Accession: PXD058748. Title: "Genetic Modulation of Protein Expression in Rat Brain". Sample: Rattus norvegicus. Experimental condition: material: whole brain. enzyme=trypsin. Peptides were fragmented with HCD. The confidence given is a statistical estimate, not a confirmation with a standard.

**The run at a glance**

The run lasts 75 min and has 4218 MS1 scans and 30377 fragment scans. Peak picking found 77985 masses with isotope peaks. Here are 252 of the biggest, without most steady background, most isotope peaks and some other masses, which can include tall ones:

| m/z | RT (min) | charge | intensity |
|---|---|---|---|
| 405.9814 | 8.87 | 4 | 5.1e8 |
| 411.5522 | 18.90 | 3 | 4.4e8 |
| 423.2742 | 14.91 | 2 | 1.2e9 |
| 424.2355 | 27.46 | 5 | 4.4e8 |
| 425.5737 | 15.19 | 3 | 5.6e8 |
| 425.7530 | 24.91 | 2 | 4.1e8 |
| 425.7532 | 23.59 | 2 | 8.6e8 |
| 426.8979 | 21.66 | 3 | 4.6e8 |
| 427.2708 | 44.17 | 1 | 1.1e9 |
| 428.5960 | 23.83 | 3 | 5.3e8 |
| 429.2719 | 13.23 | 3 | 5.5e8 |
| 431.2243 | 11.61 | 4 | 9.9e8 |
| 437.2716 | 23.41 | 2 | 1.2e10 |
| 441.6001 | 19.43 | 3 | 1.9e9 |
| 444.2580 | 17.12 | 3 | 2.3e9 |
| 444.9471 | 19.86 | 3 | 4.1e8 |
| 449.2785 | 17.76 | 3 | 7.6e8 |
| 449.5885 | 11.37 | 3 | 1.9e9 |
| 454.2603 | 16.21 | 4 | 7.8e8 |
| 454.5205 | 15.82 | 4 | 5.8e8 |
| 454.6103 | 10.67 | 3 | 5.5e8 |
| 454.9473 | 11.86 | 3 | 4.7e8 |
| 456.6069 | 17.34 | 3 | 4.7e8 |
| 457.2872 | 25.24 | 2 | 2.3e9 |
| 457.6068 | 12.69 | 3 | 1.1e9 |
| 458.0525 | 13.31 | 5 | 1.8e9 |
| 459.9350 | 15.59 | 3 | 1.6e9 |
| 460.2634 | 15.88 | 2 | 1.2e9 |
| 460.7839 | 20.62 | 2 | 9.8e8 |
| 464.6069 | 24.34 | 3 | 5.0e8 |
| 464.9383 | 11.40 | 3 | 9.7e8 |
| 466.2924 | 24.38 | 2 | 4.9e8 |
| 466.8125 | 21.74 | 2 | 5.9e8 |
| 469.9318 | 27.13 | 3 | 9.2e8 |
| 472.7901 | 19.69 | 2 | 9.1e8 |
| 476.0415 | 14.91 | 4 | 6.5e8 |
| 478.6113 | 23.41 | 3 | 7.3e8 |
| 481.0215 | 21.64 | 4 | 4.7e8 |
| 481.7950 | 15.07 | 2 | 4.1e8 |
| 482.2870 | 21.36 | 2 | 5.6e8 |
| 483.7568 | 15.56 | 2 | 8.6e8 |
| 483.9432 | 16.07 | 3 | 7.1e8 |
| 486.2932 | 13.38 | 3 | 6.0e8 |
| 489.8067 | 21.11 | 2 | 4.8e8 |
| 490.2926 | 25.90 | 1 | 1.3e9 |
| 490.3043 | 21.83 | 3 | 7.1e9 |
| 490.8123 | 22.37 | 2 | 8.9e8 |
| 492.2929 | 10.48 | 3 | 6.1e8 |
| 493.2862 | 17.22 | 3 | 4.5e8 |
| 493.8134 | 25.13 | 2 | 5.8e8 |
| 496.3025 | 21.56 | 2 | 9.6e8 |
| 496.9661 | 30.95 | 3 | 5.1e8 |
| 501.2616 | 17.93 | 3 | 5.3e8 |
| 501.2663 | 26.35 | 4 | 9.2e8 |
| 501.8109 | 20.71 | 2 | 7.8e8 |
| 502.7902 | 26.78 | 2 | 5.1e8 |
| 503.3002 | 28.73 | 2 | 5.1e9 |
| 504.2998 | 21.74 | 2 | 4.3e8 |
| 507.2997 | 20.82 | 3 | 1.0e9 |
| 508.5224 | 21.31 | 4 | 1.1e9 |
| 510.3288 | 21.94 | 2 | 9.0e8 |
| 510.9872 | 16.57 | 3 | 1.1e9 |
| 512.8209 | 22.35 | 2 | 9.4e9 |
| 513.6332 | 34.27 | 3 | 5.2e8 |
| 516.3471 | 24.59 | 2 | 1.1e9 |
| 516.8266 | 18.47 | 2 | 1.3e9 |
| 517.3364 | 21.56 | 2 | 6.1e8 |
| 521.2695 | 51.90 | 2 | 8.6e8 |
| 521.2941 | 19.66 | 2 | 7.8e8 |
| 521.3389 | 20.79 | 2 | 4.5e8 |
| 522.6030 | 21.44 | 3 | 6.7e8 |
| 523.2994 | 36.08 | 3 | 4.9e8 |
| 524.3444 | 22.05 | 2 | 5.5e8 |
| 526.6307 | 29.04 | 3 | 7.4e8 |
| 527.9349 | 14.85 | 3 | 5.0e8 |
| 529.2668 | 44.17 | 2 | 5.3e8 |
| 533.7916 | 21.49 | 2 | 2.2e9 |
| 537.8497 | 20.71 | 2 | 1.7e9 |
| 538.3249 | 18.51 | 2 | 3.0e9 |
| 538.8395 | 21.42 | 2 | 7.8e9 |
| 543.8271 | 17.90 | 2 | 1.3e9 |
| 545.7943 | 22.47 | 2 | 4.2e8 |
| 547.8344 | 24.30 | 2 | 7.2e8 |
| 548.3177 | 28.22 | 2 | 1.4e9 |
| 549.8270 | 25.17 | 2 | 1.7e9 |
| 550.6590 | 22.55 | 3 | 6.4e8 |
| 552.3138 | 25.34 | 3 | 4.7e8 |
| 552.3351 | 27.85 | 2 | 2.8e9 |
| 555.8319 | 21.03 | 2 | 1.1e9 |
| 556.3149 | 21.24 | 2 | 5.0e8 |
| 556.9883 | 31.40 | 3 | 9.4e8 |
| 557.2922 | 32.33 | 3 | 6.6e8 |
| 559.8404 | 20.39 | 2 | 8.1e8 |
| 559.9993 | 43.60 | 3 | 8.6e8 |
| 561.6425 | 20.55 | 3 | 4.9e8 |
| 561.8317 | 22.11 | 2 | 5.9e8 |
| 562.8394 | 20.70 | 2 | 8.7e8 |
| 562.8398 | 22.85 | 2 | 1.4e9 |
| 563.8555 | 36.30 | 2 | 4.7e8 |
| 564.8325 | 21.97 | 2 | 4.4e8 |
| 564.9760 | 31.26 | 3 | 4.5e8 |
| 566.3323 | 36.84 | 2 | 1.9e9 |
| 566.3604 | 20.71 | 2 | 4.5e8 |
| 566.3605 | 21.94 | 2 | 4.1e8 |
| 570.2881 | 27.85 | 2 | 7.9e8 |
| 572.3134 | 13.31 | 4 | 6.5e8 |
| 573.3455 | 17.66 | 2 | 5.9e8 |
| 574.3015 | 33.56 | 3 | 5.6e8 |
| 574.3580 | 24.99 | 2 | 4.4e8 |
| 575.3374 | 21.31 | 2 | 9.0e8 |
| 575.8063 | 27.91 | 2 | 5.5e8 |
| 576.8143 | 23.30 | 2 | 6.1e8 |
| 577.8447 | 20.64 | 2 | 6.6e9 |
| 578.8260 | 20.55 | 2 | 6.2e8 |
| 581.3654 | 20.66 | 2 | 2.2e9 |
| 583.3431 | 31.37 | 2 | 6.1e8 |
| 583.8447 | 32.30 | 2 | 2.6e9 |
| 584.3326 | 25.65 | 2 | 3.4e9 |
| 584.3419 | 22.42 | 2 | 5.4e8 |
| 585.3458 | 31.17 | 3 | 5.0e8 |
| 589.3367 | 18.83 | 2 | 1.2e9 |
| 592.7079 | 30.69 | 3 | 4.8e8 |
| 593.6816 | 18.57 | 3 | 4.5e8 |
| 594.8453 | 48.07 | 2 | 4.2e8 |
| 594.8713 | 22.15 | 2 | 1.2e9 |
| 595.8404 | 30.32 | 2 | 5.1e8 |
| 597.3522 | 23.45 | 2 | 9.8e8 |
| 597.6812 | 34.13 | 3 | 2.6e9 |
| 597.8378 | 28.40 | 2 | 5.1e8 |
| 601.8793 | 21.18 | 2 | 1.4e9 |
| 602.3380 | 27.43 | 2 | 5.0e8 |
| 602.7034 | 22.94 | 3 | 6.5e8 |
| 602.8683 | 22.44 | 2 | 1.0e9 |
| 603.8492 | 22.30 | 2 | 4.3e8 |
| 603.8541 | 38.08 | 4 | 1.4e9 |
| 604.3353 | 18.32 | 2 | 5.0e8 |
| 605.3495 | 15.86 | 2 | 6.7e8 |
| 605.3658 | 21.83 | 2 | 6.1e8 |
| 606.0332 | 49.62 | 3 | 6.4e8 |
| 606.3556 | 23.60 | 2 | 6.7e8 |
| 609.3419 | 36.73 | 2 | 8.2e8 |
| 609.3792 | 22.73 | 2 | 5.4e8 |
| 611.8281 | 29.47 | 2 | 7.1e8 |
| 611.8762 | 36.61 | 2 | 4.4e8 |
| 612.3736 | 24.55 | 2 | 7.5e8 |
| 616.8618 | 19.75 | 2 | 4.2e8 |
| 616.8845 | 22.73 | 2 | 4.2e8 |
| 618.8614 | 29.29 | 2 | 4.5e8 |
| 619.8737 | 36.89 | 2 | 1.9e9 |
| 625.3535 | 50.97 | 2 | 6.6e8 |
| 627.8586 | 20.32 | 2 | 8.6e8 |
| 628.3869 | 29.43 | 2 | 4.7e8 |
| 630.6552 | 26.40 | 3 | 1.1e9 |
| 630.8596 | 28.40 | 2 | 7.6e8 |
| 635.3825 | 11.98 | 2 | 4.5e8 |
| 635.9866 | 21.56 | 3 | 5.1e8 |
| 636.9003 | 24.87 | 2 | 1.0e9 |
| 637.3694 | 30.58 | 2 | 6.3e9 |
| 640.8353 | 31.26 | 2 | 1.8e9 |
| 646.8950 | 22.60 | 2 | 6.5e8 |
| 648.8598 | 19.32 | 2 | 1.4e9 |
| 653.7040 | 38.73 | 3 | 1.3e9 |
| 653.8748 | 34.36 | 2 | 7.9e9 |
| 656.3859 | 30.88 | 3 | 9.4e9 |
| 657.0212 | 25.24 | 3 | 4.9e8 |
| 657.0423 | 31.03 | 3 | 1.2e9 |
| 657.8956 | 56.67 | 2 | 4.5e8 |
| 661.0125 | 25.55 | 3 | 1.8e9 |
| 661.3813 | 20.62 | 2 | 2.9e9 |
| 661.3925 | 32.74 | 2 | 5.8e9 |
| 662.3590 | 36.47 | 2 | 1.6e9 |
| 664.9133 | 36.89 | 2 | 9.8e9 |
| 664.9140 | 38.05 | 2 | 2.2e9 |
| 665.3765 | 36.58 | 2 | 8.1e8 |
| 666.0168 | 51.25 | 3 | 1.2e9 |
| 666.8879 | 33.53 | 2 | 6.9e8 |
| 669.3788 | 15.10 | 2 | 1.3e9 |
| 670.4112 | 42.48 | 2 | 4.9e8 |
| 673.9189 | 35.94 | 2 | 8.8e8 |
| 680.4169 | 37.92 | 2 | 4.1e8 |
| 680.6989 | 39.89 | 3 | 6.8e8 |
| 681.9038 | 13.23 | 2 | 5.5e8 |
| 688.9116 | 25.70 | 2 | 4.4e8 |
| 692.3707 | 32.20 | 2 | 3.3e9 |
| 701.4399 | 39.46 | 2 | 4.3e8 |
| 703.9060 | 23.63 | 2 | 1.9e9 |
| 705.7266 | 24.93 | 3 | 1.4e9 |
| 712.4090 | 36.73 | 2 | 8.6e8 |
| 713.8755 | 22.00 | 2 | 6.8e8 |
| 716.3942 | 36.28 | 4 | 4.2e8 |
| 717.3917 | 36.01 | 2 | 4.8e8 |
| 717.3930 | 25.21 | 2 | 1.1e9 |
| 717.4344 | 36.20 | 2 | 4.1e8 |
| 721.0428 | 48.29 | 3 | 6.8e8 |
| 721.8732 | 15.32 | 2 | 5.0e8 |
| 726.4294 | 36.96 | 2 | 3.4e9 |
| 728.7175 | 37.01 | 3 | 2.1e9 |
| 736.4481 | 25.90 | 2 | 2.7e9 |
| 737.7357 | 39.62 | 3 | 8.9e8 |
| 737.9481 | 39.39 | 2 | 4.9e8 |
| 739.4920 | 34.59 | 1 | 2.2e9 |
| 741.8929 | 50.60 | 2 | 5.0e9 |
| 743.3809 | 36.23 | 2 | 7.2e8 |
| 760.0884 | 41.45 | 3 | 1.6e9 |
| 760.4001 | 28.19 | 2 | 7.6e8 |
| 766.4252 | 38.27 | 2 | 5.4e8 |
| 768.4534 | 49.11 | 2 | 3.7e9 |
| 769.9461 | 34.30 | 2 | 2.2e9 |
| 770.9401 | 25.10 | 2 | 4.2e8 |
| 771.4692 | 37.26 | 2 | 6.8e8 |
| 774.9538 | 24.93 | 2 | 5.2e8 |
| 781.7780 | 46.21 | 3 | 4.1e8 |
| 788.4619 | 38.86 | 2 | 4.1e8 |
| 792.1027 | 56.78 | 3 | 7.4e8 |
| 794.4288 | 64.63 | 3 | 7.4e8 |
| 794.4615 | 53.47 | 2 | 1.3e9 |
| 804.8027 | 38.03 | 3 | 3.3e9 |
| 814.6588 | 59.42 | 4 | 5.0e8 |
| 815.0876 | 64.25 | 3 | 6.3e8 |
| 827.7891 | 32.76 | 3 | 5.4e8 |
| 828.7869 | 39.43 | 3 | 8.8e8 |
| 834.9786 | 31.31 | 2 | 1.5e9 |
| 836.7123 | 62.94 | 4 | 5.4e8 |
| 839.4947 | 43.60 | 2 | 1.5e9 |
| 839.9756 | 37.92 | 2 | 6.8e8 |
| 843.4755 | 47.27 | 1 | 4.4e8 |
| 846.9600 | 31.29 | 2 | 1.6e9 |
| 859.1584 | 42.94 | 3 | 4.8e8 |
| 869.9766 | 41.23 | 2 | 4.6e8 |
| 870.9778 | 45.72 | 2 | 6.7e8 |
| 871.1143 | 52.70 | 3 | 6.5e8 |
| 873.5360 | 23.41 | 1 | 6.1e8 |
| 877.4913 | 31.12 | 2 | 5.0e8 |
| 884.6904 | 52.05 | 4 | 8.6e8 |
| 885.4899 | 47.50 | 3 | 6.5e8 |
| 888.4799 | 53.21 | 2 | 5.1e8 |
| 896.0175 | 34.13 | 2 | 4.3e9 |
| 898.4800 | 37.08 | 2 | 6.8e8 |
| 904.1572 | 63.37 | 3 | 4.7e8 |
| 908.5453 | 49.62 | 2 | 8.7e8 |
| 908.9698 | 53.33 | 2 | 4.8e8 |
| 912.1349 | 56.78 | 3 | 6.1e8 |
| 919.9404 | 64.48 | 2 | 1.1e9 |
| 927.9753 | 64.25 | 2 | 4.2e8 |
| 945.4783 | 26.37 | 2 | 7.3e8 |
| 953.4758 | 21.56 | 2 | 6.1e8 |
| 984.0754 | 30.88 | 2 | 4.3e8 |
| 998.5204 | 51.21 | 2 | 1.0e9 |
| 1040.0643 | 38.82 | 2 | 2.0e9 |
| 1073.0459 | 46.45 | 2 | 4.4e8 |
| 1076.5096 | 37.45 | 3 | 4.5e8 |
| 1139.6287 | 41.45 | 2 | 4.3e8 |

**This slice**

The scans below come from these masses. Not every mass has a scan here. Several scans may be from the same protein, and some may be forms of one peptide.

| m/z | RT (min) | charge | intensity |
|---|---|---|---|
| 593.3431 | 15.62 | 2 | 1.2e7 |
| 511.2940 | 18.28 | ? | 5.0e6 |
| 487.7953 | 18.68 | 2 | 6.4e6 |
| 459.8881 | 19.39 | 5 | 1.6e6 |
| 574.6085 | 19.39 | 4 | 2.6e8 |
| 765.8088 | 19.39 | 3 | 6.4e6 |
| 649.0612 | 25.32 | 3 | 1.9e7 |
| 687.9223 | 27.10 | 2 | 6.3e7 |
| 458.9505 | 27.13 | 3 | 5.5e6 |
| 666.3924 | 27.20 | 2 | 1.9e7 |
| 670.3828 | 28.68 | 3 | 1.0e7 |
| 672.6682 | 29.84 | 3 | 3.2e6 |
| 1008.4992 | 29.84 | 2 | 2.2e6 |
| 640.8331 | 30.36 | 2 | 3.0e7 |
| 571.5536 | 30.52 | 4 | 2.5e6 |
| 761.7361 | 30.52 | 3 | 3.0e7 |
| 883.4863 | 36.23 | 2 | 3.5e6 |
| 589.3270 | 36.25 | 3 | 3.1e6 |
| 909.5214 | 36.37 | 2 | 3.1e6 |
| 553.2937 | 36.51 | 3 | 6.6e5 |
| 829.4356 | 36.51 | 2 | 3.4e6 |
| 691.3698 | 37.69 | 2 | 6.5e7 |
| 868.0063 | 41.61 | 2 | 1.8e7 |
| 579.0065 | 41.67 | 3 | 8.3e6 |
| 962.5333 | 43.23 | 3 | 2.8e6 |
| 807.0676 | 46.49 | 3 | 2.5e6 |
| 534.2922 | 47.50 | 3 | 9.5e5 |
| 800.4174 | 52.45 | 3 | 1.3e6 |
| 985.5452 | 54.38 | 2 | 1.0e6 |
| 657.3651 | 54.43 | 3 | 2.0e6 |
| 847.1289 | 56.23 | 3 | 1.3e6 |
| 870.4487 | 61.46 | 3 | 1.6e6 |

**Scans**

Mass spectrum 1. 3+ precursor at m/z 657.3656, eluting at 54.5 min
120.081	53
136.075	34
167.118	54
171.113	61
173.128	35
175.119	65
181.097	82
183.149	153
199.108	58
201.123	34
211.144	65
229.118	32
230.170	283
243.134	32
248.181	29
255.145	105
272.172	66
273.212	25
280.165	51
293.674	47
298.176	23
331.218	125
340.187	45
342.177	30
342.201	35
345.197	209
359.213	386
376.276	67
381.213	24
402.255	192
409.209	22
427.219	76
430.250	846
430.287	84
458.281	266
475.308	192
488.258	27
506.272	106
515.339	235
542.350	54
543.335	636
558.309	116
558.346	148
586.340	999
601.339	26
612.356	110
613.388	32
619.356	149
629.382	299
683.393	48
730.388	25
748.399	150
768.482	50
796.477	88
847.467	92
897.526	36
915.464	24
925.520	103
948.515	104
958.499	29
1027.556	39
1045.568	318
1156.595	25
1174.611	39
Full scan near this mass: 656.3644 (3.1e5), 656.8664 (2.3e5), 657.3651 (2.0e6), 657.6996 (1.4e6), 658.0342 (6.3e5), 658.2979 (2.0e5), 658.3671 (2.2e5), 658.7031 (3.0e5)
Peptide: [TMT6plex]-DLQPLEPTVELFSPR (0.99)
Assignments: b3 at 586.340; y9 at 1045.568; tag ion at 230.170; b2 at 458.281; b1 at 345.197; internal PL-CO at 183.149; y6 at 748.399; y5 at 619.356; a3 at 558.346; y4 at 506.272; y2-NH3 at 255.145; y8 at 948.515; b6 at 925.520; y7 at 847.467; b5 at 796.477; a2 at 430.287; internal PT-H2O at 181.097; internal EPTV at 427.219; y2 at 272.172; internal PL at 211.144; y1 at 175.119; internal PT-CO at 171.113; internal PT at 199.108; F immonium at 120.081; internal PTV-H2O at 280.165; a5 at 768.482; b4 at 683.393; internal PLE at 340.187; y9-H2O at 1027.556; y10 at 1174.611; a6 at 897.526; internal TV-CO at 173.128; internal VEL at 342.201; internal TV at 201.123; internal VE at 229.118; internal LE at 243.134; y3-NH3 at 342.177; y4-H2O at 488.258; y10-H2O at 1156.595; y6-H2O at 730.388; internal PTV at 298.176

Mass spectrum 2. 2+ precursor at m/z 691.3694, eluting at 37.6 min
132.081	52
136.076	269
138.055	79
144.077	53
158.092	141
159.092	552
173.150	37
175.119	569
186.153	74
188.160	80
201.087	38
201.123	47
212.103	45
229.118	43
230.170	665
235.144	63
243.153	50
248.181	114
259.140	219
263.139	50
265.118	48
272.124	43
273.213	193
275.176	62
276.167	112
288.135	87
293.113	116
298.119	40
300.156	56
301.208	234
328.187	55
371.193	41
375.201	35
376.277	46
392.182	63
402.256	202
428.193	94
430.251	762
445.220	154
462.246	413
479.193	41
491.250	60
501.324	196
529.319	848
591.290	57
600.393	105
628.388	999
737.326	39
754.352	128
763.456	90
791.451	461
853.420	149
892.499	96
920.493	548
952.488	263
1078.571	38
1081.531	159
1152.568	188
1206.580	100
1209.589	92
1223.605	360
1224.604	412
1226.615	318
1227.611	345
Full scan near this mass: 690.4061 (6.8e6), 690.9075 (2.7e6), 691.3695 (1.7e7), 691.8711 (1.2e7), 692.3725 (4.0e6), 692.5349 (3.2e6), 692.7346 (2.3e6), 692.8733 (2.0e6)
Peptide: [TMT6plex]-AEVVYEWTR (0.99)
Assignments: b4 at 628.388; b3 at 529.319; b2 at 430.251; tag ion at 230.170; y1 at 175.119; W immonium at 159.092; b6 at 920.493; b5 at 791.451; y3 at 462.246; Y immonium at 136.076; y7 at 952.488; b1 at 301.208; y2-NH3 at 259.140; a2 at 402.256; a3 at 501.324; a1 at 273.213; y8 at 1081.531; y3-NH3 at 445.220; y6 at 853.420; y1-NH3 at 158.092; y5 at 754.352; internal YE at 293.113; y2 at 276.167; a4 at 600.393; a6 at 892.499; a5 at 763.456; internal WT at 288.135; internal VYE at 392.182; internal VY-CO at 235.144; internal EVVY at 491.250; y4 at 591.290; internal EVV at 328.187; internal VY at 263.139; internal YE-CO at 265.118; internal EV-CO at 201.123; internal EV at 229.118; internal YEW at 479.193; y5-NH3 at 737.326

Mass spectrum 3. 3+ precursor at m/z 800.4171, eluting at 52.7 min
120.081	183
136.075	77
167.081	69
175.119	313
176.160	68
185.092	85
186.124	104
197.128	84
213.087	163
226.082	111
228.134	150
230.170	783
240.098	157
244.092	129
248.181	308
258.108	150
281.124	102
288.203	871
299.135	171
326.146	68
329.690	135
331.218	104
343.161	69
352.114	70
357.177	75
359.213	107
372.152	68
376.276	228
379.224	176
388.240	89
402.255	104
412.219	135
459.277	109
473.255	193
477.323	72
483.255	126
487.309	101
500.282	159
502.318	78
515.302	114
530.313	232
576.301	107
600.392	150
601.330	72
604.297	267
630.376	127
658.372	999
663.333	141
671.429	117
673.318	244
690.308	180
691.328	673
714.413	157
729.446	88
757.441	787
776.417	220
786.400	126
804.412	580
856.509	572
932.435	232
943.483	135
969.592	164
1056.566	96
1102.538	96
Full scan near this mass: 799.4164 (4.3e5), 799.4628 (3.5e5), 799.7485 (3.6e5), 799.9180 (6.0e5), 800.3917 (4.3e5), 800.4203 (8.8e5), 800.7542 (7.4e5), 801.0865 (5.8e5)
Peptide: [TMT6plex]-ENMSLPSNLQLNDLTPDIR (0.99)
Assignments: y2 at 288.203; tag ion at 230.170; b4 at 691.328; b5 at 804.412; y1 at 175.119; b3 at 604.297; b4-H2O at 673.318; a5 at 776.417; b2 at 473.255; internal PSN at 299.135; y4 at 500.282; y6 at 714.413; a4 at 663.333; internal LPSN at 412.219; y8 at 943.483; b5-H2O at 786.400; y4-NH3 at 483.255; a3 at 576.301; b1 at 359.213; a1 at 331.218; internal PSN-H2O at 281.124; y9 at 1056.566; b8 at 1102.538; y5 at 601.330; internal LND at 343.161

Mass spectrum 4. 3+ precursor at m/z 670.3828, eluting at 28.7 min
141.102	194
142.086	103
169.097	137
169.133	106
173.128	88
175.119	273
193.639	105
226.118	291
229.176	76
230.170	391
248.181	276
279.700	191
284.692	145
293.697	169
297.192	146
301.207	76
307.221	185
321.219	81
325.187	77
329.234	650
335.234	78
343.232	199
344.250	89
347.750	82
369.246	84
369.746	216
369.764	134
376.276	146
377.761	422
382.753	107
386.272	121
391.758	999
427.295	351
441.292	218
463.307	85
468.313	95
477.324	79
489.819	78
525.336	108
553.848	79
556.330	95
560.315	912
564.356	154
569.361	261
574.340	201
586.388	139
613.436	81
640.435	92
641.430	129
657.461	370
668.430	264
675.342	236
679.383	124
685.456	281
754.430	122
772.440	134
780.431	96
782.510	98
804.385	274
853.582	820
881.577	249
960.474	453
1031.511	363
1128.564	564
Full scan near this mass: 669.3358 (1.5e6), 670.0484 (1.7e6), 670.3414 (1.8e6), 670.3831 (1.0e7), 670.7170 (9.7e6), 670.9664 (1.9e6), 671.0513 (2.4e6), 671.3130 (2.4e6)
Peptide: [TMT6plex]-RVTVPVPAGVEDGQTVR (0.99)
Assignments: b5^2 at 391.758; y5 at 560.315; a6 at 853.582; y11 at 1128.564; y9 at 960.474; tag ion at 230.170; a4 at 657.461; y10 at 1031.511; internal PAG at 226.118; b4 at 685.456; y7 at 804.385; y1 at 175.119; b4-NH3 at 668.430; b3-NH3 at 569.361; b6 at 881.577; y6 at 675.342; b6^2 at 441.292; b4^2 at 343.232; internal PA-CO at 141.102; b3^2 at 293.697; b3-H2O^2 at 284.692; b3 at 586.388; internal PA at 169.097; b1 at 386.272; b8^2 at 525.336; b5-H2O^2 at 382.753; b1^2 at 193.639; b5 at 782.510; b2-NH3 at 468.313; b9^2 at 553.848; b7^2 at 489.819; internal VPAG at 325.187

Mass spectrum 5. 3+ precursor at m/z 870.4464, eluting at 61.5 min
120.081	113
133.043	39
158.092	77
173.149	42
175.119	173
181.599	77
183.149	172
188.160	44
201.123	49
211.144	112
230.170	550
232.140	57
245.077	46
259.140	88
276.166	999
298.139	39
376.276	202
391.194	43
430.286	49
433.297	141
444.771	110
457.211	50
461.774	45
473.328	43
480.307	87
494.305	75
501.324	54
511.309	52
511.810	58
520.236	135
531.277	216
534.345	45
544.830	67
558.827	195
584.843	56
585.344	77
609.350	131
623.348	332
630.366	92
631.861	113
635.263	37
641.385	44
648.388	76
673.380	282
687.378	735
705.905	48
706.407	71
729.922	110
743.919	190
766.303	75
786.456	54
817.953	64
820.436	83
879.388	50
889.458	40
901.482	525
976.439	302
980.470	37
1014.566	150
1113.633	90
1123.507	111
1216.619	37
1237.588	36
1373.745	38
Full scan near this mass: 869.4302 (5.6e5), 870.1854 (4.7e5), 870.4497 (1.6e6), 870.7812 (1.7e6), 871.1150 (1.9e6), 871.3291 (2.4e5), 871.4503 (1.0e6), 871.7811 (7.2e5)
Peptide: [TMT6plex]-WDK[TMT6plex]VEEQLFPLMDEDTR (0.99)
Assignments: y2 at 276.166; b7^2 at 687.378; tag ion at 230.170; b6^2 at 623.348; y8 at 976.439; b2 at 531.277; b5^2 at 558.827; b8^2 at 743.919; y1 at 175.119; internal PL-CO at 183.149; y4 at 520.236; F immonium at 120.081; internal PL at 211.144; y9 at 1123.507; b3^2 at 444.771; y2-NH3 at 259.140; y1-NH3 at 158.092; b4^2 at 494.305; y6 at 766.303; internal PLMD at 457.211; y7 at 879.388; internal DE at 245.077; y3 at 391.194; b7 at 1373.745; y5 at 635.263

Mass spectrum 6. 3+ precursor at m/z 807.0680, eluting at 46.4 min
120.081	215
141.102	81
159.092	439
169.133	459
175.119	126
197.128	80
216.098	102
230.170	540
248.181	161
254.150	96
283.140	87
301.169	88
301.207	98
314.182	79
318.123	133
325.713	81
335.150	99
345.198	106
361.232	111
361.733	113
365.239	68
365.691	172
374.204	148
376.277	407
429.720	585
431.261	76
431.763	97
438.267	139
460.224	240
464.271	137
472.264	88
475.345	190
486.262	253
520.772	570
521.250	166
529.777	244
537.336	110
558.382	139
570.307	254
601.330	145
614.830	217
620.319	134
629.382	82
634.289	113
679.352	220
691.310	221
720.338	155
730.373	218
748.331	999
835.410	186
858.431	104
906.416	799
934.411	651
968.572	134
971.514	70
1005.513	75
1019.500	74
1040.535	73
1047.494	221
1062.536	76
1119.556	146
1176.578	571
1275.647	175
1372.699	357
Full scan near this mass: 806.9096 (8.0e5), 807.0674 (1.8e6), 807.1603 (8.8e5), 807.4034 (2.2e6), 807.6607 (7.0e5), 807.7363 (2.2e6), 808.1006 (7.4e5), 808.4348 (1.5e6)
Peptide: [TMT6plex]-DDSSGGWLPVGGGGLSQVSVC[Carbamidomethyl]R (0.99)
Assignments: b6 at 748.331; a7 at 906.416; b7 at 934.411; y12 at 1176.578; tag ion at 230.170; internal PV-CO at 169.133; W immonium at 159.092; y14 at 1372.699; b2 at 460.224; b8 at 1047.494; b5 at 691.310; y6-H2O at 730.373; y7 at 835.410; y13 at 1275.647; y6-H2O^2 at 365.691; y4 at 521.250; a6 at 720.338; y11 at 1119.556; y5 at 620.319; y2-NH3 at 318.123; y1 at 175.119; b4 at 634.289; b1 at 345.198; internal SQ at 216.098; y2 at 335.150; internal PVG at 254.150; internal PV at 197.128; y10 at 1062.536; y9 at 1005.513; a8 at 1019.500

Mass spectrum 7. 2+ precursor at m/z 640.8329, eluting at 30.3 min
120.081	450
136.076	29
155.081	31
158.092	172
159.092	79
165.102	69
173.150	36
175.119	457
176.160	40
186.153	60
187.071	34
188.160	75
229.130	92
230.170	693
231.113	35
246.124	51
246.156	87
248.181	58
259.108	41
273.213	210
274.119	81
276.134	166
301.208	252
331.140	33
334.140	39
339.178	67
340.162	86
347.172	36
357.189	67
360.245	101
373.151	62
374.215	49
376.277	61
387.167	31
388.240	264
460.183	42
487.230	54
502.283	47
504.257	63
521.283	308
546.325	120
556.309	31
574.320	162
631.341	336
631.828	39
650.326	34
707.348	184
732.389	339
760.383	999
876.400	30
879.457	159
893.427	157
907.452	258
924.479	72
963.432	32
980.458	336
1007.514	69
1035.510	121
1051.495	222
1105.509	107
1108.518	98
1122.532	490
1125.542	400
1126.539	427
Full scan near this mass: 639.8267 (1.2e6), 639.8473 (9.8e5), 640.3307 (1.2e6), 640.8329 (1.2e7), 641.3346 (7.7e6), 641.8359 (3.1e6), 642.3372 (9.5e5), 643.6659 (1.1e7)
Peptide: [TMT6plex]-ASWGEFQAR (0.99)
Assignments: b5 at 760.383; tag ion at 230.170; y1 at 175.119; F immonium at 120.081; a5 at 732.389; b4 at 631.341; y8 at 980.458; y4 at 521.283; b2 at 388.240; b6 at 907.452; b1 at 301.208; a1 at 273.213; y6 at 707.348; y1-NH3 at 158.092; internal FQ at 276.134; b3 at 574.320; a6 at 879.457; y7 at 893.427; b7 at 1035.510; a3 at 546.325; a2 at 360.245; y2-NH3 at 229.130; y2 at 246.156; internal SW at 274.119; W immonium at 159.092; a7 at 1007.514; y3-NH3 at 357.189; y4-NH3 at 504.257; internal WGE at 373.151; internal SW-CO at 246.124; y3 at 374.215; internal SWGE at 460.183; internal GEF at 334.140; p-H2O^2 at 631.828; internal FQA at 347.172; internal GE at 187.071; y5 at 650.326; internal SWG at 331.140; y8-NH3 at 963.432; b3-H2O at 556.309; y7-NH3 at 876.400

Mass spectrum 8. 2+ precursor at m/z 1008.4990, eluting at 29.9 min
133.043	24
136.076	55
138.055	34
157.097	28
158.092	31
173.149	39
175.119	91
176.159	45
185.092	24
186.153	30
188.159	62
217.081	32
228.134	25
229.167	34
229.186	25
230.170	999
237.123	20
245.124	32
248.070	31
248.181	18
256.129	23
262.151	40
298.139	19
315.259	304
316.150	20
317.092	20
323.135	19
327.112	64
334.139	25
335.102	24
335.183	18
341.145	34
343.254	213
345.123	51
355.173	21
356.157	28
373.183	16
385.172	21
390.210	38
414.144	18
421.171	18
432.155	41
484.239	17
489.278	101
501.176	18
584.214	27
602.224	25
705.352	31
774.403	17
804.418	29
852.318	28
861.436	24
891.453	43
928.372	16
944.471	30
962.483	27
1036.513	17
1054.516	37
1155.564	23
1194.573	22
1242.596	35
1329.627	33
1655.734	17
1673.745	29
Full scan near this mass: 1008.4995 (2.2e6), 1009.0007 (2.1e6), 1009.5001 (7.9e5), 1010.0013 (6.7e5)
Peptide: [TMT6plex]-LPSC[Carbamidomethyl]SSTYSVSEVQSR (0.99)
Assignments: tag ion at 230.170; a1 at 315.259; b1 at 343.254; y4 at 489.278; y1 at 175.119; internal PSC[Carbamidomethyl]-H2O at 327.112; Y immonium at 136.076; internal PSC[Carbamidomethyl] at 345.123; y8 at 891.453; internal PSC[Carbamidomethyl]S at 432.155; y2 at 262.151; y3 at 390.210; y9 at 1054.516; y11 at 1242.596; y12 at 1329.627; y2-NH3 at 245.124; y1-NH3 at 158.092; y6 at 705.352; b7-H2O at 944.471; y15 at 1673.745; y7 at 804.418; b7 at 962.483; C(cam) immonium at 133.043; b6 at 861.436; internal SC[Carbamidomethyl]S at 335.102; y10 at 1155.564; b9-H2O at 1194.573; internal SC[Carbamidomethyl]S-H2O at 317.092; internal VSE at 316.150; internal VSE-H2O at 298.139; y9-H2O at 1036.513; y15-H2O at 1655.734; b5 at 774.403; y3-NH3 at 373.183

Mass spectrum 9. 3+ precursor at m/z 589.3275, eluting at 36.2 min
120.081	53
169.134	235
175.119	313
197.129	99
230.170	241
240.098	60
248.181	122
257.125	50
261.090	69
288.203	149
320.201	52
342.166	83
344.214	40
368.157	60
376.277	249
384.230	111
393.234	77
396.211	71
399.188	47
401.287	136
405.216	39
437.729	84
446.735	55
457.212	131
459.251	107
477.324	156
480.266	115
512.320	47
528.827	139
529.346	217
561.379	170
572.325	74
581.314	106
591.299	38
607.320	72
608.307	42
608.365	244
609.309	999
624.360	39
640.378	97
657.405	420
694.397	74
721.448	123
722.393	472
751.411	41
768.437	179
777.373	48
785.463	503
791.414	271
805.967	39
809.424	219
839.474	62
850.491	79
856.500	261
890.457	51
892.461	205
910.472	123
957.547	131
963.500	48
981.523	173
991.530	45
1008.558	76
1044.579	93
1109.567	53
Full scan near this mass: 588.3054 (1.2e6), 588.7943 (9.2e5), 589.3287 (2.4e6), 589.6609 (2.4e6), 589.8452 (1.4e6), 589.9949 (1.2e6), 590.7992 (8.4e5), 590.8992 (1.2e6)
Peptide: [TMT6plex]-YSELSTAQQQLIR (0.99)
Assignments: b3 at 609.309; y6 at 785.463; b4 at 722.393; y5 at 657.405; y1 at 175.119; b5-H2O at 791.414; y7 at 856.500; tag ion at 230.170; b5 at 809.424; y4 at 529.346; b6-H2O at 892.461; y6-NH3 at 768.437; y2 at 288.203; y3 at 401.287; y8 at 957.547; b6 at 910.472; b2 at 480.266; a3 at 581.314; y5-NH3 at 640.378; y9 at 1044.579; b1 at 393.234; a4 at 694.397; y7-NH3 at 839.474; b8 at 1109.567; internal QQ at 257.125; b7-H2O at 963.500; y4-NH3 at 512.320; b3-H2O at 591.299

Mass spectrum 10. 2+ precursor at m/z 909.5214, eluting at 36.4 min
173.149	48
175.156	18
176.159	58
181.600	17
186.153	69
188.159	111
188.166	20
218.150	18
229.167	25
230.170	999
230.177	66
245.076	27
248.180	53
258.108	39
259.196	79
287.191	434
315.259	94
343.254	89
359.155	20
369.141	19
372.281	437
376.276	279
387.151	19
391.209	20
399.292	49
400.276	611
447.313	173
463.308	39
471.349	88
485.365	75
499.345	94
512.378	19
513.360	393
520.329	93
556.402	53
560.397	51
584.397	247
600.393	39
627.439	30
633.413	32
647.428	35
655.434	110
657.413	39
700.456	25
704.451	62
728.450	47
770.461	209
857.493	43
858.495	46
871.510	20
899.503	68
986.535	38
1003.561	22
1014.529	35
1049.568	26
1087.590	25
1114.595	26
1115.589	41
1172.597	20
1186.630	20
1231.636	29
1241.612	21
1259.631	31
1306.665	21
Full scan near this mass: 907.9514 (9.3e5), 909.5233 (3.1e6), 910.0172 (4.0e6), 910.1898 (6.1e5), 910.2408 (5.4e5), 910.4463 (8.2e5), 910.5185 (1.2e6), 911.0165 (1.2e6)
Peptide: [TMT6plex]-LGVTGAEEQALGSK[TMT6plex] (0.99)
Assignments: tag ion at 230.170; b2 at 400.276; a2 at 372.281; y1 at 376.276; a1 at 315.259; b3 at 499.345; y3 at 520.329; b1 at 343.254; a3 at 471.349; y5 at 704.451; b6 at 728.450; b7 isotope at 858.495; b7 at 857.493; b5 at 657.413; internal GAE at 258.108; y2 at 463.308; b4 at 600.393; b8 at 986.535; y4 at 633.413; b9 at 1114.595; a6 at 700.456; internal TGAE at 359.155; internal EEQ-H2O at 369.141; internal EEQ at 387.151

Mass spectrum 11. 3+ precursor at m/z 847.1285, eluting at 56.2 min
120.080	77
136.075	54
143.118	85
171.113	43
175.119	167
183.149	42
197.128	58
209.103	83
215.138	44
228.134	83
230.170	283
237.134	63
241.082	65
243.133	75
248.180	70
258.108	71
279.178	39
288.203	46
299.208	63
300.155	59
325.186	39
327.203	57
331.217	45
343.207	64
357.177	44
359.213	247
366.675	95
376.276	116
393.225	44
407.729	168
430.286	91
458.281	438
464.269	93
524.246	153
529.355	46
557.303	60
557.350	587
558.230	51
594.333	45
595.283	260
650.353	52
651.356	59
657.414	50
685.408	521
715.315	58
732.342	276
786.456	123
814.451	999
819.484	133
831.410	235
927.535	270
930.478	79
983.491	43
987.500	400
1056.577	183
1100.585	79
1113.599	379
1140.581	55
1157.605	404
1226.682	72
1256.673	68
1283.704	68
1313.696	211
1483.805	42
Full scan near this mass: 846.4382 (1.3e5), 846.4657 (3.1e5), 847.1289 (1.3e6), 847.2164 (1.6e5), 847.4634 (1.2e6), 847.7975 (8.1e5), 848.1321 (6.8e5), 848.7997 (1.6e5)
Peptide: [TMT6plex]-EVVQELEGLGVGIGVVHAGYER (0.99)
Assignments: b5 at 814.451; b3 at 557.350; b4 at 685.408; b2 at 458.281; y11 at 1157.605; y9 at 987.500; b8 at 1113.599; tag ion at 230.170; y6 at 732.342; b6 at 927.535; y5 at 595.283; b1 at 359.213; y7 at 831.410; y13 at 1313.696; b7 at 1056.577; y1 at 175.119; y4 at 524.246; a5 at 786.456; y6^2 at 366.675; a2 at 430.286; internal GL-CO at 143.118; internal VQ at 228.134; internal HA at 209.103; y8 at 930.478; y10 at 1100.585; internal EL at 243.133; b9 at 1226.682; internal QE at 258.108; b10 at 1283.704; y12 at 1256.673; internal VH at 237.134; internal LEG at 300.155; y6-NH3 at 715.315; internal VVQ at 327.203; y11-NH3 at 1140.581; Y immonium at 136.075; a4 at 657.414; a3 at 529.355; a1 at 331.217; internal EL-CO at 215.138; internal VQE at 357.177; internal GVVH at 393.225; internal GL at 171.113; y15 at 1483.805

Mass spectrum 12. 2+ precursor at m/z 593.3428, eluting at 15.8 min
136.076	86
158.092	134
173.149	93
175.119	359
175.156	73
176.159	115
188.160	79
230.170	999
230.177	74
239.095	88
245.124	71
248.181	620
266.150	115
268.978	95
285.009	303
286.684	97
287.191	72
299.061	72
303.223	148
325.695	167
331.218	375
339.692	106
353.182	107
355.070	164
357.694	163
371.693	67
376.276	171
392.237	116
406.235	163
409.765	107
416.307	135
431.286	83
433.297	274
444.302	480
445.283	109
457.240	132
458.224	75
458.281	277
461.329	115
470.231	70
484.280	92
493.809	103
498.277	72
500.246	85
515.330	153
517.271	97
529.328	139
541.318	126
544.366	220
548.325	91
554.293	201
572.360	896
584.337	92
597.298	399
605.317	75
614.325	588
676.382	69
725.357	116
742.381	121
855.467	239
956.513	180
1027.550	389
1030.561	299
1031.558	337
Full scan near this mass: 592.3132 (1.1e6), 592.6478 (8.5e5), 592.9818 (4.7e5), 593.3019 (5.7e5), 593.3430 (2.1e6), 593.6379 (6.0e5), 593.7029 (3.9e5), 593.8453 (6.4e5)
Peptide: [TMT6plex]-TLQPPASSR (0.99)
Assignments: tag ion at 230.170; b3 at 572.360; y6 at 614.325; b2 at 444.302; y6-NH3 at 597.298; b1 at 331.218; y1 at 175.119; y8 at 855.467; a3 at 544.366; a1 at 303.223; a2 at 416.307; y1-NH3 at 158.092; y7 at 742.381; y7-NH3 at 725.357; internal PPA at 266.150; internal PPAS at 353.182; y5 at 517.271; p-H2O^2 at 584.337; y5-NH3 at 500.246; y2-NH3 at 245.124; y7^2 at 371.693

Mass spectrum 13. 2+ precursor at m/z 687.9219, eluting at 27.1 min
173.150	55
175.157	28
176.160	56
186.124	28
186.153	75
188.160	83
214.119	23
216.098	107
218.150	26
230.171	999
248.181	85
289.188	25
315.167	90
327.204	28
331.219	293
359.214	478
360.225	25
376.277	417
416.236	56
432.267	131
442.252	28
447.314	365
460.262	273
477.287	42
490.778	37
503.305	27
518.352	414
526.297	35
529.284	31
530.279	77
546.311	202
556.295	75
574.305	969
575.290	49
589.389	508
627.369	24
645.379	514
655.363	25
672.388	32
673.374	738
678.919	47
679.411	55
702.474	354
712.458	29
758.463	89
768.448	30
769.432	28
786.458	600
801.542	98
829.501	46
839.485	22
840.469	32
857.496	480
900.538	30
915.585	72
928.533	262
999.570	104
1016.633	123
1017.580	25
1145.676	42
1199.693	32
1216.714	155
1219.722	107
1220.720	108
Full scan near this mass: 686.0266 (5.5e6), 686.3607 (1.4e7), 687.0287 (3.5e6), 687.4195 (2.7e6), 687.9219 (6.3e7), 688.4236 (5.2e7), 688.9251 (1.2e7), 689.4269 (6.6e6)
Peptide: [TMT6plex]-ETNVLAAAK[TMT6plex] (0.99)
Assignments: tag ion at 230.171; b3 at 574.305; b4 at 673.374; b5 at 786.458; a4 at 645.379; y4 at 589.389; b6 at 857.496; b1 at 359.214; y1 at 376.277; y3 at 518.352; y2 at 447.314; y5 at 702.474; a1 at 331.219; b2 at 460.262; b7 at 928.533; a3 at 546.311; a2 at 432.267; y8 at 1016.633; internal TN at 216.098; b8 at 999.570; y6 at 801.542; internal TNV at 315.167; a5 at 758.463; b3-H2O at 556.295; y7 at 915.585; p-NH3^2 at 679.411; p-H2O^2 at 678.919; a6 at 829.501; b6-NH3 at 840.469; b5-H2O at 768.448; a7 at 900.538; b2-H2O at 442.252; internal NVL at 327.204; b5-NH3 at 769.432; internal NV-CO at 186.124; b4-H2O at 655.363; internal NV at 214.119; b6-H2O at 839.485

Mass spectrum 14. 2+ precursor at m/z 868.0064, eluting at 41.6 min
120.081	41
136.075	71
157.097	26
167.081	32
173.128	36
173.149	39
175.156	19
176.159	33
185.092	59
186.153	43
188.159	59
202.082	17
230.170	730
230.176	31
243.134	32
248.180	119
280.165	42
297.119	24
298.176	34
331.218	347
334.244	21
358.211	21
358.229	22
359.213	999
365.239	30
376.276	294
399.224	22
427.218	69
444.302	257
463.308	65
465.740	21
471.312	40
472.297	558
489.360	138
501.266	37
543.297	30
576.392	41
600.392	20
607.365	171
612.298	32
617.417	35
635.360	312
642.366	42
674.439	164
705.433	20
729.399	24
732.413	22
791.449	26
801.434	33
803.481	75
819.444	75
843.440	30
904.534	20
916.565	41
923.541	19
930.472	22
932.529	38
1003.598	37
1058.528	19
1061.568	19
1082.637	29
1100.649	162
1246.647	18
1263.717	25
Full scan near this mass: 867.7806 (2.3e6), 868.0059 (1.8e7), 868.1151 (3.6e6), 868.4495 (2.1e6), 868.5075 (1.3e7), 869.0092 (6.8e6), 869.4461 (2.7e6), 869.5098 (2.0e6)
Peptide: [TMT6plex]-ELYPSLEGQLK[TMT6plex] (0.99)
Assignments: b1 at 359.213; tag ion at 230.170; b2 at 472.297; a1 at 331.218; b3 at 635.360; y1 at 376.276; a2 at 444.302; a3 at 607.365; y4 at 674.439; y8 at 1100.649; y2 at 489.360; y5 at 803.481; b5 at 819.444; Y immonium at 136.075; internal PSLE at 427.218; internal PS at 185.092; internal PSL-H2O at 280.165; y6 at 916.565; b6 at 932.529; y7 at 1003.598; y3 at 617.417; internal PSL at 298.176; b5-H2O at 801.434; internal PSLEGQ at 612.298; internal LE at 243.134; internal PS-H2O at 167.081; y8-H2O at 1082.637; internal PS-CO at 157.097; a5 at 791.449; y9 at 1263.717; b4 at 732.413; y3-NH3 at 600.392; a6 at 904.534; b7 at 1061.568; b9 at 1246.647

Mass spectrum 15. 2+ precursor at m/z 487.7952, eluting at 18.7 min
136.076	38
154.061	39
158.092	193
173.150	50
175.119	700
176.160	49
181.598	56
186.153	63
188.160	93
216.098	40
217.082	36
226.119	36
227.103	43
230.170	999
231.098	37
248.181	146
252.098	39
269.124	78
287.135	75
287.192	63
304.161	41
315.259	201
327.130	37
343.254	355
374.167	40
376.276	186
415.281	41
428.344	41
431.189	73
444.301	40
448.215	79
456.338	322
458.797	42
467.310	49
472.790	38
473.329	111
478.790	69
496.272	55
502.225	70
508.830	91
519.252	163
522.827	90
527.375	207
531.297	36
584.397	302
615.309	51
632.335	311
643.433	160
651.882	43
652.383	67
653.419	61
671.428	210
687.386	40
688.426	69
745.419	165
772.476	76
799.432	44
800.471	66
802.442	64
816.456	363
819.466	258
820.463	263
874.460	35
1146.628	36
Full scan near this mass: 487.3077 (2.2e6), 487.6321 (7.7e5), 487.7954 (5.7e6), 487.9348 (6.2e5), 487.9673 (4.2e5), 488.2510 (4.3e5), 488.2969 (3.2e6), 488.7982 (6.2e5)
Peptide: [TMT6plex]-LLAGSER (0.99)
Assignments: tag ion at 230.170; y1 at 175.119; b1 at 343.254; b2 at 456.338; y6 at 632.335; b4 at 584.397; b5 at 671.428; b3 at 527.375; a1 at 315.259; y1-NH3 at 158.092; y5 at 519.252; a5 at 643.433; y4 at 448.215; a6 at 772.476; y2-NH3 at 287.135; y4-NH3 at 431.189; y5-NH3 at 502.225; p-H2O^2 at 478.790; b6 at 800.471; b5-H2O at 653.419; y6-NH3 at 615.309; a2 at 428.344; y2 at 304.161; y3-NH3 at 374.167; y4-NH3^2 at 216.098; internal SE at 217.082

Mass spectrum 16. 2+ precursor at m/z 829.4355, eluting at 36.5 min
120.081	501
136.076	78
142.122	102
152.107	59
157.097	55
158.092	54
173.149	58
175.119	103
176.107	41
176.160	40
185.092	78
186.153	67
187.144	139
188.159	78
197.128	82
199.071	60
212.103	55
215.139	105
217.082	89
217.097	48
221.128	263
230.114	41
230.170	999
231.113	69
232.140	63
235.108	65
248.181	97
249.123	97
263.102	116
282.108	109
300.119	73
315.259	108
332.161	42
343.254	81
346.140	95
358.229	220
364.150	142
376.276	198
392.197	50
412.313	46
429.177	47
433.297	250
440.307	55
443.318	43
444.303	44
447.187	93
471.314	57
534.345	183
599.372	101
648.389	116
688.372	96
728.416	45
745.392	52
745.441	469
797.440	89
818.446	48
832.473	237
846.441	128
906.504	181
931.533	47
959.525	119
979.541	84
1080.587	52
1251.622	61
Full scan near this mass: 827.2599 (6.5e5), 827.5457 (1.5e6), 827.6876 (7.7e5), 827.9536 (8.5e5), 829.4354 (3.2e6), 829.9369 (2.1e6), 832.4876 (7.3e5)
Peptide: [TMT6plex]-ITEDGTLLYTM[Oxidation]R (0.90)
Assignments: tag ion at 230.170; y8-CH4SO at 906.504; b6 at 846.441; b7 at 959.525; a1 at 315.259; y1 at 175.119; b4 at 688.372; p-CH4SO^2 at 797.440; b1 at 343.254; Y immonium at 136.076; y11-CH4SO at 1251.622; y1-NH3 at 158.092; b5 at 745.392; a6 at 818.446; a7 at 931.533; b2 at 444.303

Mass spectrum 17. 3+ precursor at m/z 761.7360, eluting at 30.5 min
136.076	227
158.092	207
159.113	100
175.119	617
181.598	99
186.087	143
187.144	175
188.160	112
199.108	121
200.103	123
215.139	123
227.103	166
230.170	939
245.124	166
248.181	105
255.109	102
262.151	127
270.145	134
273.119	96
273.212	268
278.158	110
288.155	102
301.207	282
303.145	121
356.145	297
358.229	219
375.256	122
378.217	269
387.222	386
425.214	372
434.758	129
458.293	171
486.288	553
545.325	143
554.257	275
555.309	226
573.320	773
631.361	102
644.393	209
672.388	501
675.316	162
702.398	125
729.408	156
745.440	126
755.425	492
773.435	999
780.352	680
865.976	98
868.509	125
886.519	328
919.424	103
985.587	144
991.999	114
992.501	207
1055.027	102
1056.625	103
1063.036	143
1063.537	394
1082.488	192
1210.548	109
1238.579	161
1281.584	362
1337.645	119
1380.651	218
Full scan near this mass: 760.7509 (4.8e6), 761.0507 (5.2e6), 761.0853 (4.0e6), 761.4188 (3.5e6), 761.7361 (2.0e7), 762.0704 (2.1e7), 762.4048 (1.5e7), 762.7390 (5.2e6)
Peptide: [TMT6plex]-AGQSVTIVAQYRPEEYSR (0.99)
Assignments: b6 at 773.435; tag ion at 230.170; b4 at 573.320; y6 at 780.352; y1 at 175.119; b3 at 486.288; b5 at 672.388; b6-H2O at 755.425; y3 at 425.214; y10-NH3 at 1281.584; b7 at 886.519; internal PEE at 356.145; b1 at 301.207; y4 at 554.257; a1 at 273.212; Y immonium at 136.076; b4-H2O at 555.309; b2 at 358.229; y11-NH3 at 1380.651; a5 at 644.393; y17^2 isotope at 992.501; y1-NH3 at 158.092; y8-NH3 at 1082.488; internal TI-CO at 187.144; a3 at 458.293; y2-NH3 at 245.124; internal PE at 227.103; b8 at 985.587; a4 at 545.325; internal GQ at 186.087; internal SVT-H2O at 270.145; y2 at 262.151; a6 at 745.440; b7-H2O at 868.509; internal AQ at 200.103; internal TI at 215.139; internal PE-CO at 199.108; y17^2 at 991.999; y9-NH3 at 1210.548; b9 at 1056.625; y7-NH3 at 919.424; internal GQS-H2O at 255.109; internal SVT at 288.155; internal GQS at 273.119

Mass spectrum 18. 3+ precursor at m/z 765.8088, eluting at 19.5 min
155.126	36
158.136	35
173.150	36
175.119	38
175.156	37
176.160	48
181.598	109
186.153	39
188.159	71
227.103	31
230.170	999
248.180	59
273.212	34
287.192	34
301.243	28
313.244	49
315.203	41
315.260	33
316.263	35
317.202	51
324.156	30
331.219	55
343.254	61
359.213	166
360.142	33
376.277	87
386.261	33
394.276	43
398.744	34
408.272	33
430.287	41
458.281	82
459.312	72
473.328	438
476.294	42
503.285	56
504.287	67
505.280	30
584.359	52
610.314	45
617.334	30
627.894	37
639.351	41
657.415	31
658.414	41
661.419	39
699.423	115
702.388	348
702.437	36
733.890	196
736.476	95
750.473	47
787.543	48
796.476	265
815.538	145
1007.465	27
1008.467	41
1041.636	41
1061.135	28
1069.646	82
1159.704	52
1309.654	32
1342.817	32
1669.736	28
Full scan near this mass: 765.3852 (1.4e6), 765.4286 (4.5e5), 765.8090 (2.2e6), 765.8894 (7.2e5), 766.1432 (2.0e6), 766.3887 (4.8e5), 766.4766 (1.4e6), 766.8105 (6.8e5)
Peptide: [TMT6plex]-EVK[TMT6plex]PETK[TMT6plex]PPEPK[TMT6plex] (0.99)
Assignments: tag ion at 230.170; y2 at 473.328; y5 at 796.476; b1 at 359.213; b3 at 815.538; y4 at 699.423; y1 at 376.277; b2 at 458.281; a1 at 331.219; y3-H2O at 584.359; a3 at 787.543; b7^2 at 750.473; a2 at 430.287; b5 at 1041.636; y7^2 at 627.894; y5^2 at 398.744; b3^2 at 408.272; internal PPE at 324.156

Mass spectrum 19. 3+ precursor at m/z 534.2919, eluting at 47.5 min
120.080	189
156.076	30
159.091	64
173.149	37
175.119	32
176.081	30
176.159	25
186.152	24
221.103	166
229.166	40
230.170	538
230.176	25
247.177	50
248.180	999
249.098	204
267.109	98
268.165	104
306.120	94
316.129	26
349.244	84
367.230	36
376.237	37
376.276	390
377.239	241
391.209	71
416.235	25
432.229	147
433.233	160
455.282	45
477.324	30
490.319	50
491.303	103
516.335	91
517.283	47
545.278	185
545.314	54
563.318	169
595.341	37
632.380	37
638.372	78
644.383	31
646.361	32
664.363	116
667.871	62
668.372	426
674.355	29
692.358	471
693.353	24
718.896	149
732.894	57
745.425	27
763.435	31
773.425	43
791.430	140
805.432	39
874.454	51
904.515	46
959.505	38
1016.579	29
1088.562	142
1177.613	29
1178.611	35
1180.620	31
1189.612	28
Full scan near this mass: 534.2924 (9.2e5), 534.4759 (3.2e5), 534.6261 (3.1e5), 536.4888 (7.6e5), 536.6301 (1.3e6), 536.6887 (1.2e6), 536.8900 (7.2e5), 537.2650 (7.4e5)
Peptide: [TMT6plex]-GEEFLSAFDK[TMT6plex] (0.99)
Assignments: tag ion at 230.170; y1 at 376.276; F immonium at 120.080; b3 at 545.278; y2 at 491.303; y3 at 638.372; b6-H2O at 874.454; a3 at 517.283; b5 at 805.432; b2 at 416.235

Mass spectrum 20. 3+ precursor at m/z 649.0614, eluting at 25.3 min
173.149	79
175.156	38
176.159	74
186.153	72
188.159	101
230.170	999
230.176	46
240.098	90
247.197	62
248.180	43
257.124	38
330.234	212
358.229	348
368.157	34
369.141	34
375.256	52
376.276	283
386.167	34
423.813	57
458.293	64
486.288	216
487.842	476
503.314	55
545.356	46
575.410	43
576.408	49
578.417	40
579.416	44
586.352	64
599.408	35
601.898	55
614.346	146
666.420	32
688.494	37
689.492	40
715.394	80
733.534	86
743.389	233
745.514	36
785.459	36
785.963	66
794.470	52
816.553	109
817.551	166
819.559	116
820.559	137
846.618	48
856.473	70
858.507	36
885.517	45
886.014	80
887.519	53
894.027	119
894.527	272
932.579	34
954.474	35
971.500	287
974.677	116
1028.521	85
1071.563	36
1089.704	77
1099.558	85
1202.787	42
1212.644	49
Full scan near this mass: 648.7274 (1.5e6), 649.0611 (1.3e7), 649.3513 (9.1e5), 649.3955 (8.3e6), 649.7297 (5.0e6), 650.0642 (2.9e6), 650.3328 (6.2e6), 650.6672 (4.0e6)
Peptide: [TMT6plex]-QQQELDGALK[TMT6plex]K[TMT6plex] (0.99)
Assignments: tag ion at 230.170; y5^2 at 487.842; b1 at 358.229; b6 at 971.500; y1 at 376.276; b4 at 743.389; b2 at 486.288; a1 at 330.234; b3 at 614.346; y5 at 974.677; y2 at 733.534; b8 at 1099.558; b7 at 1028.521; a4 at 715.394; y6 at 1089.704; b5 at 856.473; y10-NH3^2 at 785.963; a3 at 586.352; a2 at 458.293; y3^2 at 423.813; y7^2 at 601.898; b9 at 1212.644; y3 at 846.618; y6^2 at 545.356; y7 at 1202.787; internal QQ at 257.124; a8 at 1071.563; b10^2 at 785.459; internal GALK[TMT6plex] at 599.408; b6-NH3 at 954.474; internal QQE at 386.167; internal QQE-H2O at 368.157; y8^2 at 666.420

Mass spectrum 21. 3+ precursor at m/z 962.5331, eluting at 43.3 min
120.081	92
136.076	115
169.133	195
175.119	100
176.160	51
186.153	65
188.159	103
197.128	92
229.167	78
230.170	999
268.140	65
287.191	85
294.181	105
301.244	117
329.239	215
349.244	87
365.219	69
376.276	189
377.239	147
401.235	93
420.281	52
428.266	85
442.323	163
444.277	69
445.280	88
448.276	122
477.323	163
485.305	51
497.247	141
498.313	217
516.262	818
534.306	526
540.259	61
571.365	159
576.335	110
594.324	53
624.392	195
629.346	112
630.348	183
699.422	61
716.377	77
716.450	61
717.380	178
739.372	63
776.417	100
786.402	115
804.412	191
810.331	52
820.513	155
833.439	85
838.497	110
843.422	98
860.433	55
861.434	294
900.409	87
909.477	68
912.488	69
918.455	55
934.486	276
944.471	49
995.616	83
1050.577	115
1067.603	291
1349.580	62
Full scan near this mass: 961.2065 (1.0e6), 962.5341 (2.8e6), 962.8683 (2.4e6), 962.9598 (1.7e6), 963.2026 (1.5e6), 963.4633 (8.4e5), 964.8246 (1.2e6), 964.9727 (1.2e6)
Peptide: [TMT6plex]-VIEQRPDPPVAQEYDVPVFTK[TMT6plex] (0.99)
Assignments: tag ion at 230.170; b7^2 at 534.306; b7 at 1067.603; b1 at 329.239; y3 at 624.392; y1 at 376.276; b2 at 442.323; y2 at 477.323; b3 at 571.365; y5 at 820.513; internal QRPD at 497.247; a1 at 301.244; b7-NH3 at 1050.577; Y immonium at 136.076; b5-NH3 at 838.497; internal PPV at 294.181; F immonium at 120.081; b5^2 at 428.266; internal PPVA at 365.219; b4 at 699.422

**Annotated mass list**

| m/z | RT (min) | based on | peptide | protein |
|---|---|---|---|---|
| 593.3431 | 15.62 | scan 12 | [TMT6plex]-TLQPPASSR | Vgf |
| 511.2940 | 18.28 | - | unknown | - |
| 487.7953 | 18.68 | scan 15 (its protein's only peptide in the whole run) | [TMT6plex]-LLAGSER | Mon1b (rests on one peptide) |
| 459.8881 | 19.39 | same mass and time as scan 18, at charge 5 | [TMT6plex]-EVK[TMT6plex]PETK[TMT6plex]PPEPK[TMT6plex] | Gabra1 |
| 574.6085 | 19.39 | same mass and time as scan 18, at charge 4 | [TMT6plex]-EVK[TMT6plex]PETK[TMT6plex]PPEPK[TMT6plex] | Gabra1 |
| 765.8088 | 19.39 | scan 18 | [TMT6plex]-EVK[TMT6plex]PETK[TMT6plex]PPEPK[TMT6plex] | Gabra1 |
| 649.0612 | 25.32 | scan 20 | [TMT6plex]-QQQELDGALK[TMT6plex]K[TMT6plex] | Slk |
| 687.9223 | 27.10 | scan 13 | [TMT6plex]-ETNVLAAAK[TMT6plex] | Slk |
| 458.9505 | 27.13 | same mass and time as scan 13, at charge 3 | [TMT6plex]-ETNVLAAAK[TMT6plex] | Slk |
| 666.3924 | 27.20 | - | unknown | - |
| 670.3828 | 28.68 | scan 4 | [TMT6plex]-RVTVPVPAGVEDGQTVR | Dnaja3 |
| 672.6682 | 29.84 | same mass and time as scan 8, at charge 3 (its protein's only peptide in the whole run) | [TMT6plex]-LPSC[Carbamidomethyl]SSTYSVSEVQSR | Gphn (rests on one peptide) |
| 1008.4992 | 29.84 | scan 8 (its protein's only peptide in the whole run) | [TMT6plex]-LPSC[Carbamidomethyl]SSTYSVSEVQSR | Gphn (rests on one peptide) |
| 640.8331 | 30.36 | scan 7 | [TMT6plex]-ASWGEFQAR | Vgf |
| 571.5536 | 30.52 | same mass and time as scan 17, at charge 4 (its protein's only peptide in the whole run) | [TMT6plex]-AGQSVTIVAQYRPEEYSR | Dlg3 (rests on one peptide) |
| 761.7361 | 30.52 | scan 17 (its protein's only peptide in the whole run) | [TMT6plex]-AGQSVTIVAQYRPEEYSR | Dlg3 (rests on one peptide) |
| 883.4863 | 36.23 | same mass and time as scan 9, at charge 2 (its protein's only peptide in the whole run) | [TMT6plex]-YSELSTAQQQLIR | Xpot (rests on one peptide) |
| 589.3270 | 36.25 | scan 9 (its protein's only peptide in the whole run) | [TMT6plex]-YSELSTAQQQLIR | Xpot (rests on one peptide) |
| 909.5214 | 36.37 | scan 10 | [TMT6plex]-LGVTGAEEQALGSK[TMT6plex] | Slk |
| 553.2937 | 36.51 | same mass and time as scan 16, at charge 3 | [TMT6plex]-ITEDGTLLYTM[Oxidation]R | Gabra1 |
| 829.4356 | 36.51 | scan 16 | [TMT6plex]-ITEDGTLLYTM[Oxidation]R | Gabra1 |
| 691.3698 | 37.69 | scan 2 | [TMT6plex]-AEVVYEWTR | Gabra1 |
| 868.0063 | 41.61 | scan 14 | [TMT6plex]-ELYPSLEGQLK[TMT6plex] | Uggt1 |
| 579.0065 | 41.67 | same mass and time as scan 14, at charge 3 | [TMT6plex]-ELYPSLEGQLK[TMT6plex] | Uggt1 |
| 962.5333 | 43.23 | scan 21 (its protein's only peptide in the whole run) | [TMT6plex]-VIEQRPDPPVAQEYDVPVFTK[TMT6plex] | Nprl2 (rests on one peptide) |
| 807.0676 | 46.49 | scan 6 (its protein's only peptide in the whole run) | [TMT6plex]-DDSSGGWLPVGGGGLSQVSVC[Carbamidomethyl]R | Spred3 (rests on one peptide) |
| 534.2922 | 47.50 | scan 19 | [TMT6plex]-GEEFLSAFDK[TMT6plex] | Prrc2b |
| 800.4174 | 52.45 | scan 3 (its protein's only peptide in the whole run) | [TMT6plex]-ENMSLPSNLQLNDLTPDIR | Tmem25 (rests on one peptide) |
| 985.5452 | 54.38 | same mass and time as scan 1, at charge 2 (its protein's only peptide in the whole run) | [TMT6plex]-DLQPLEPTVELFSPR | Ttbk2 (rests on one peptide) |
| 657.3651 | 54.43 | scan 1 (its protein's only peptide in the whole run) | [TMT6plex]-DLQPLEPTVELFSPR | Ttbk2 (rests on one peptide) |
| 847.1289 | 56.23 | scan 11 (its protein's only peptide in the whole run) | [TMT6plex]-EVVQELEGLGVGIGVVHAGYER | Dnajc16 (rests on one peptide) |
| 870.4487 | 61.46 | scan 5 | [TMT6plex]-WDK[TMT6plex]VEEQLFPLMDEDTR | Ctdp1 |

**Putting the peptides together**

- Scans 2, 16 and 18: 3 peptides of Gamma-aminobutyric acid receptor subunit alpha-1 (Gabra1, P62813). These scans cover residues 147-158, 191-199 and 398-409 of its 455 residues.
- Scans 7 and 12: 2 peptides of Neurosecretory protein VGF (Vgf, P20156). These scans cover residues 211-219 and 556-564 of its 617 residues.
- Scans 10, 13 and 20: 3 peptides of STE20-like serine/threonine-protein kinase (Slk, O08815). These scans cover residues 55-63, 656-669 and 935-945 of its 1206 residues.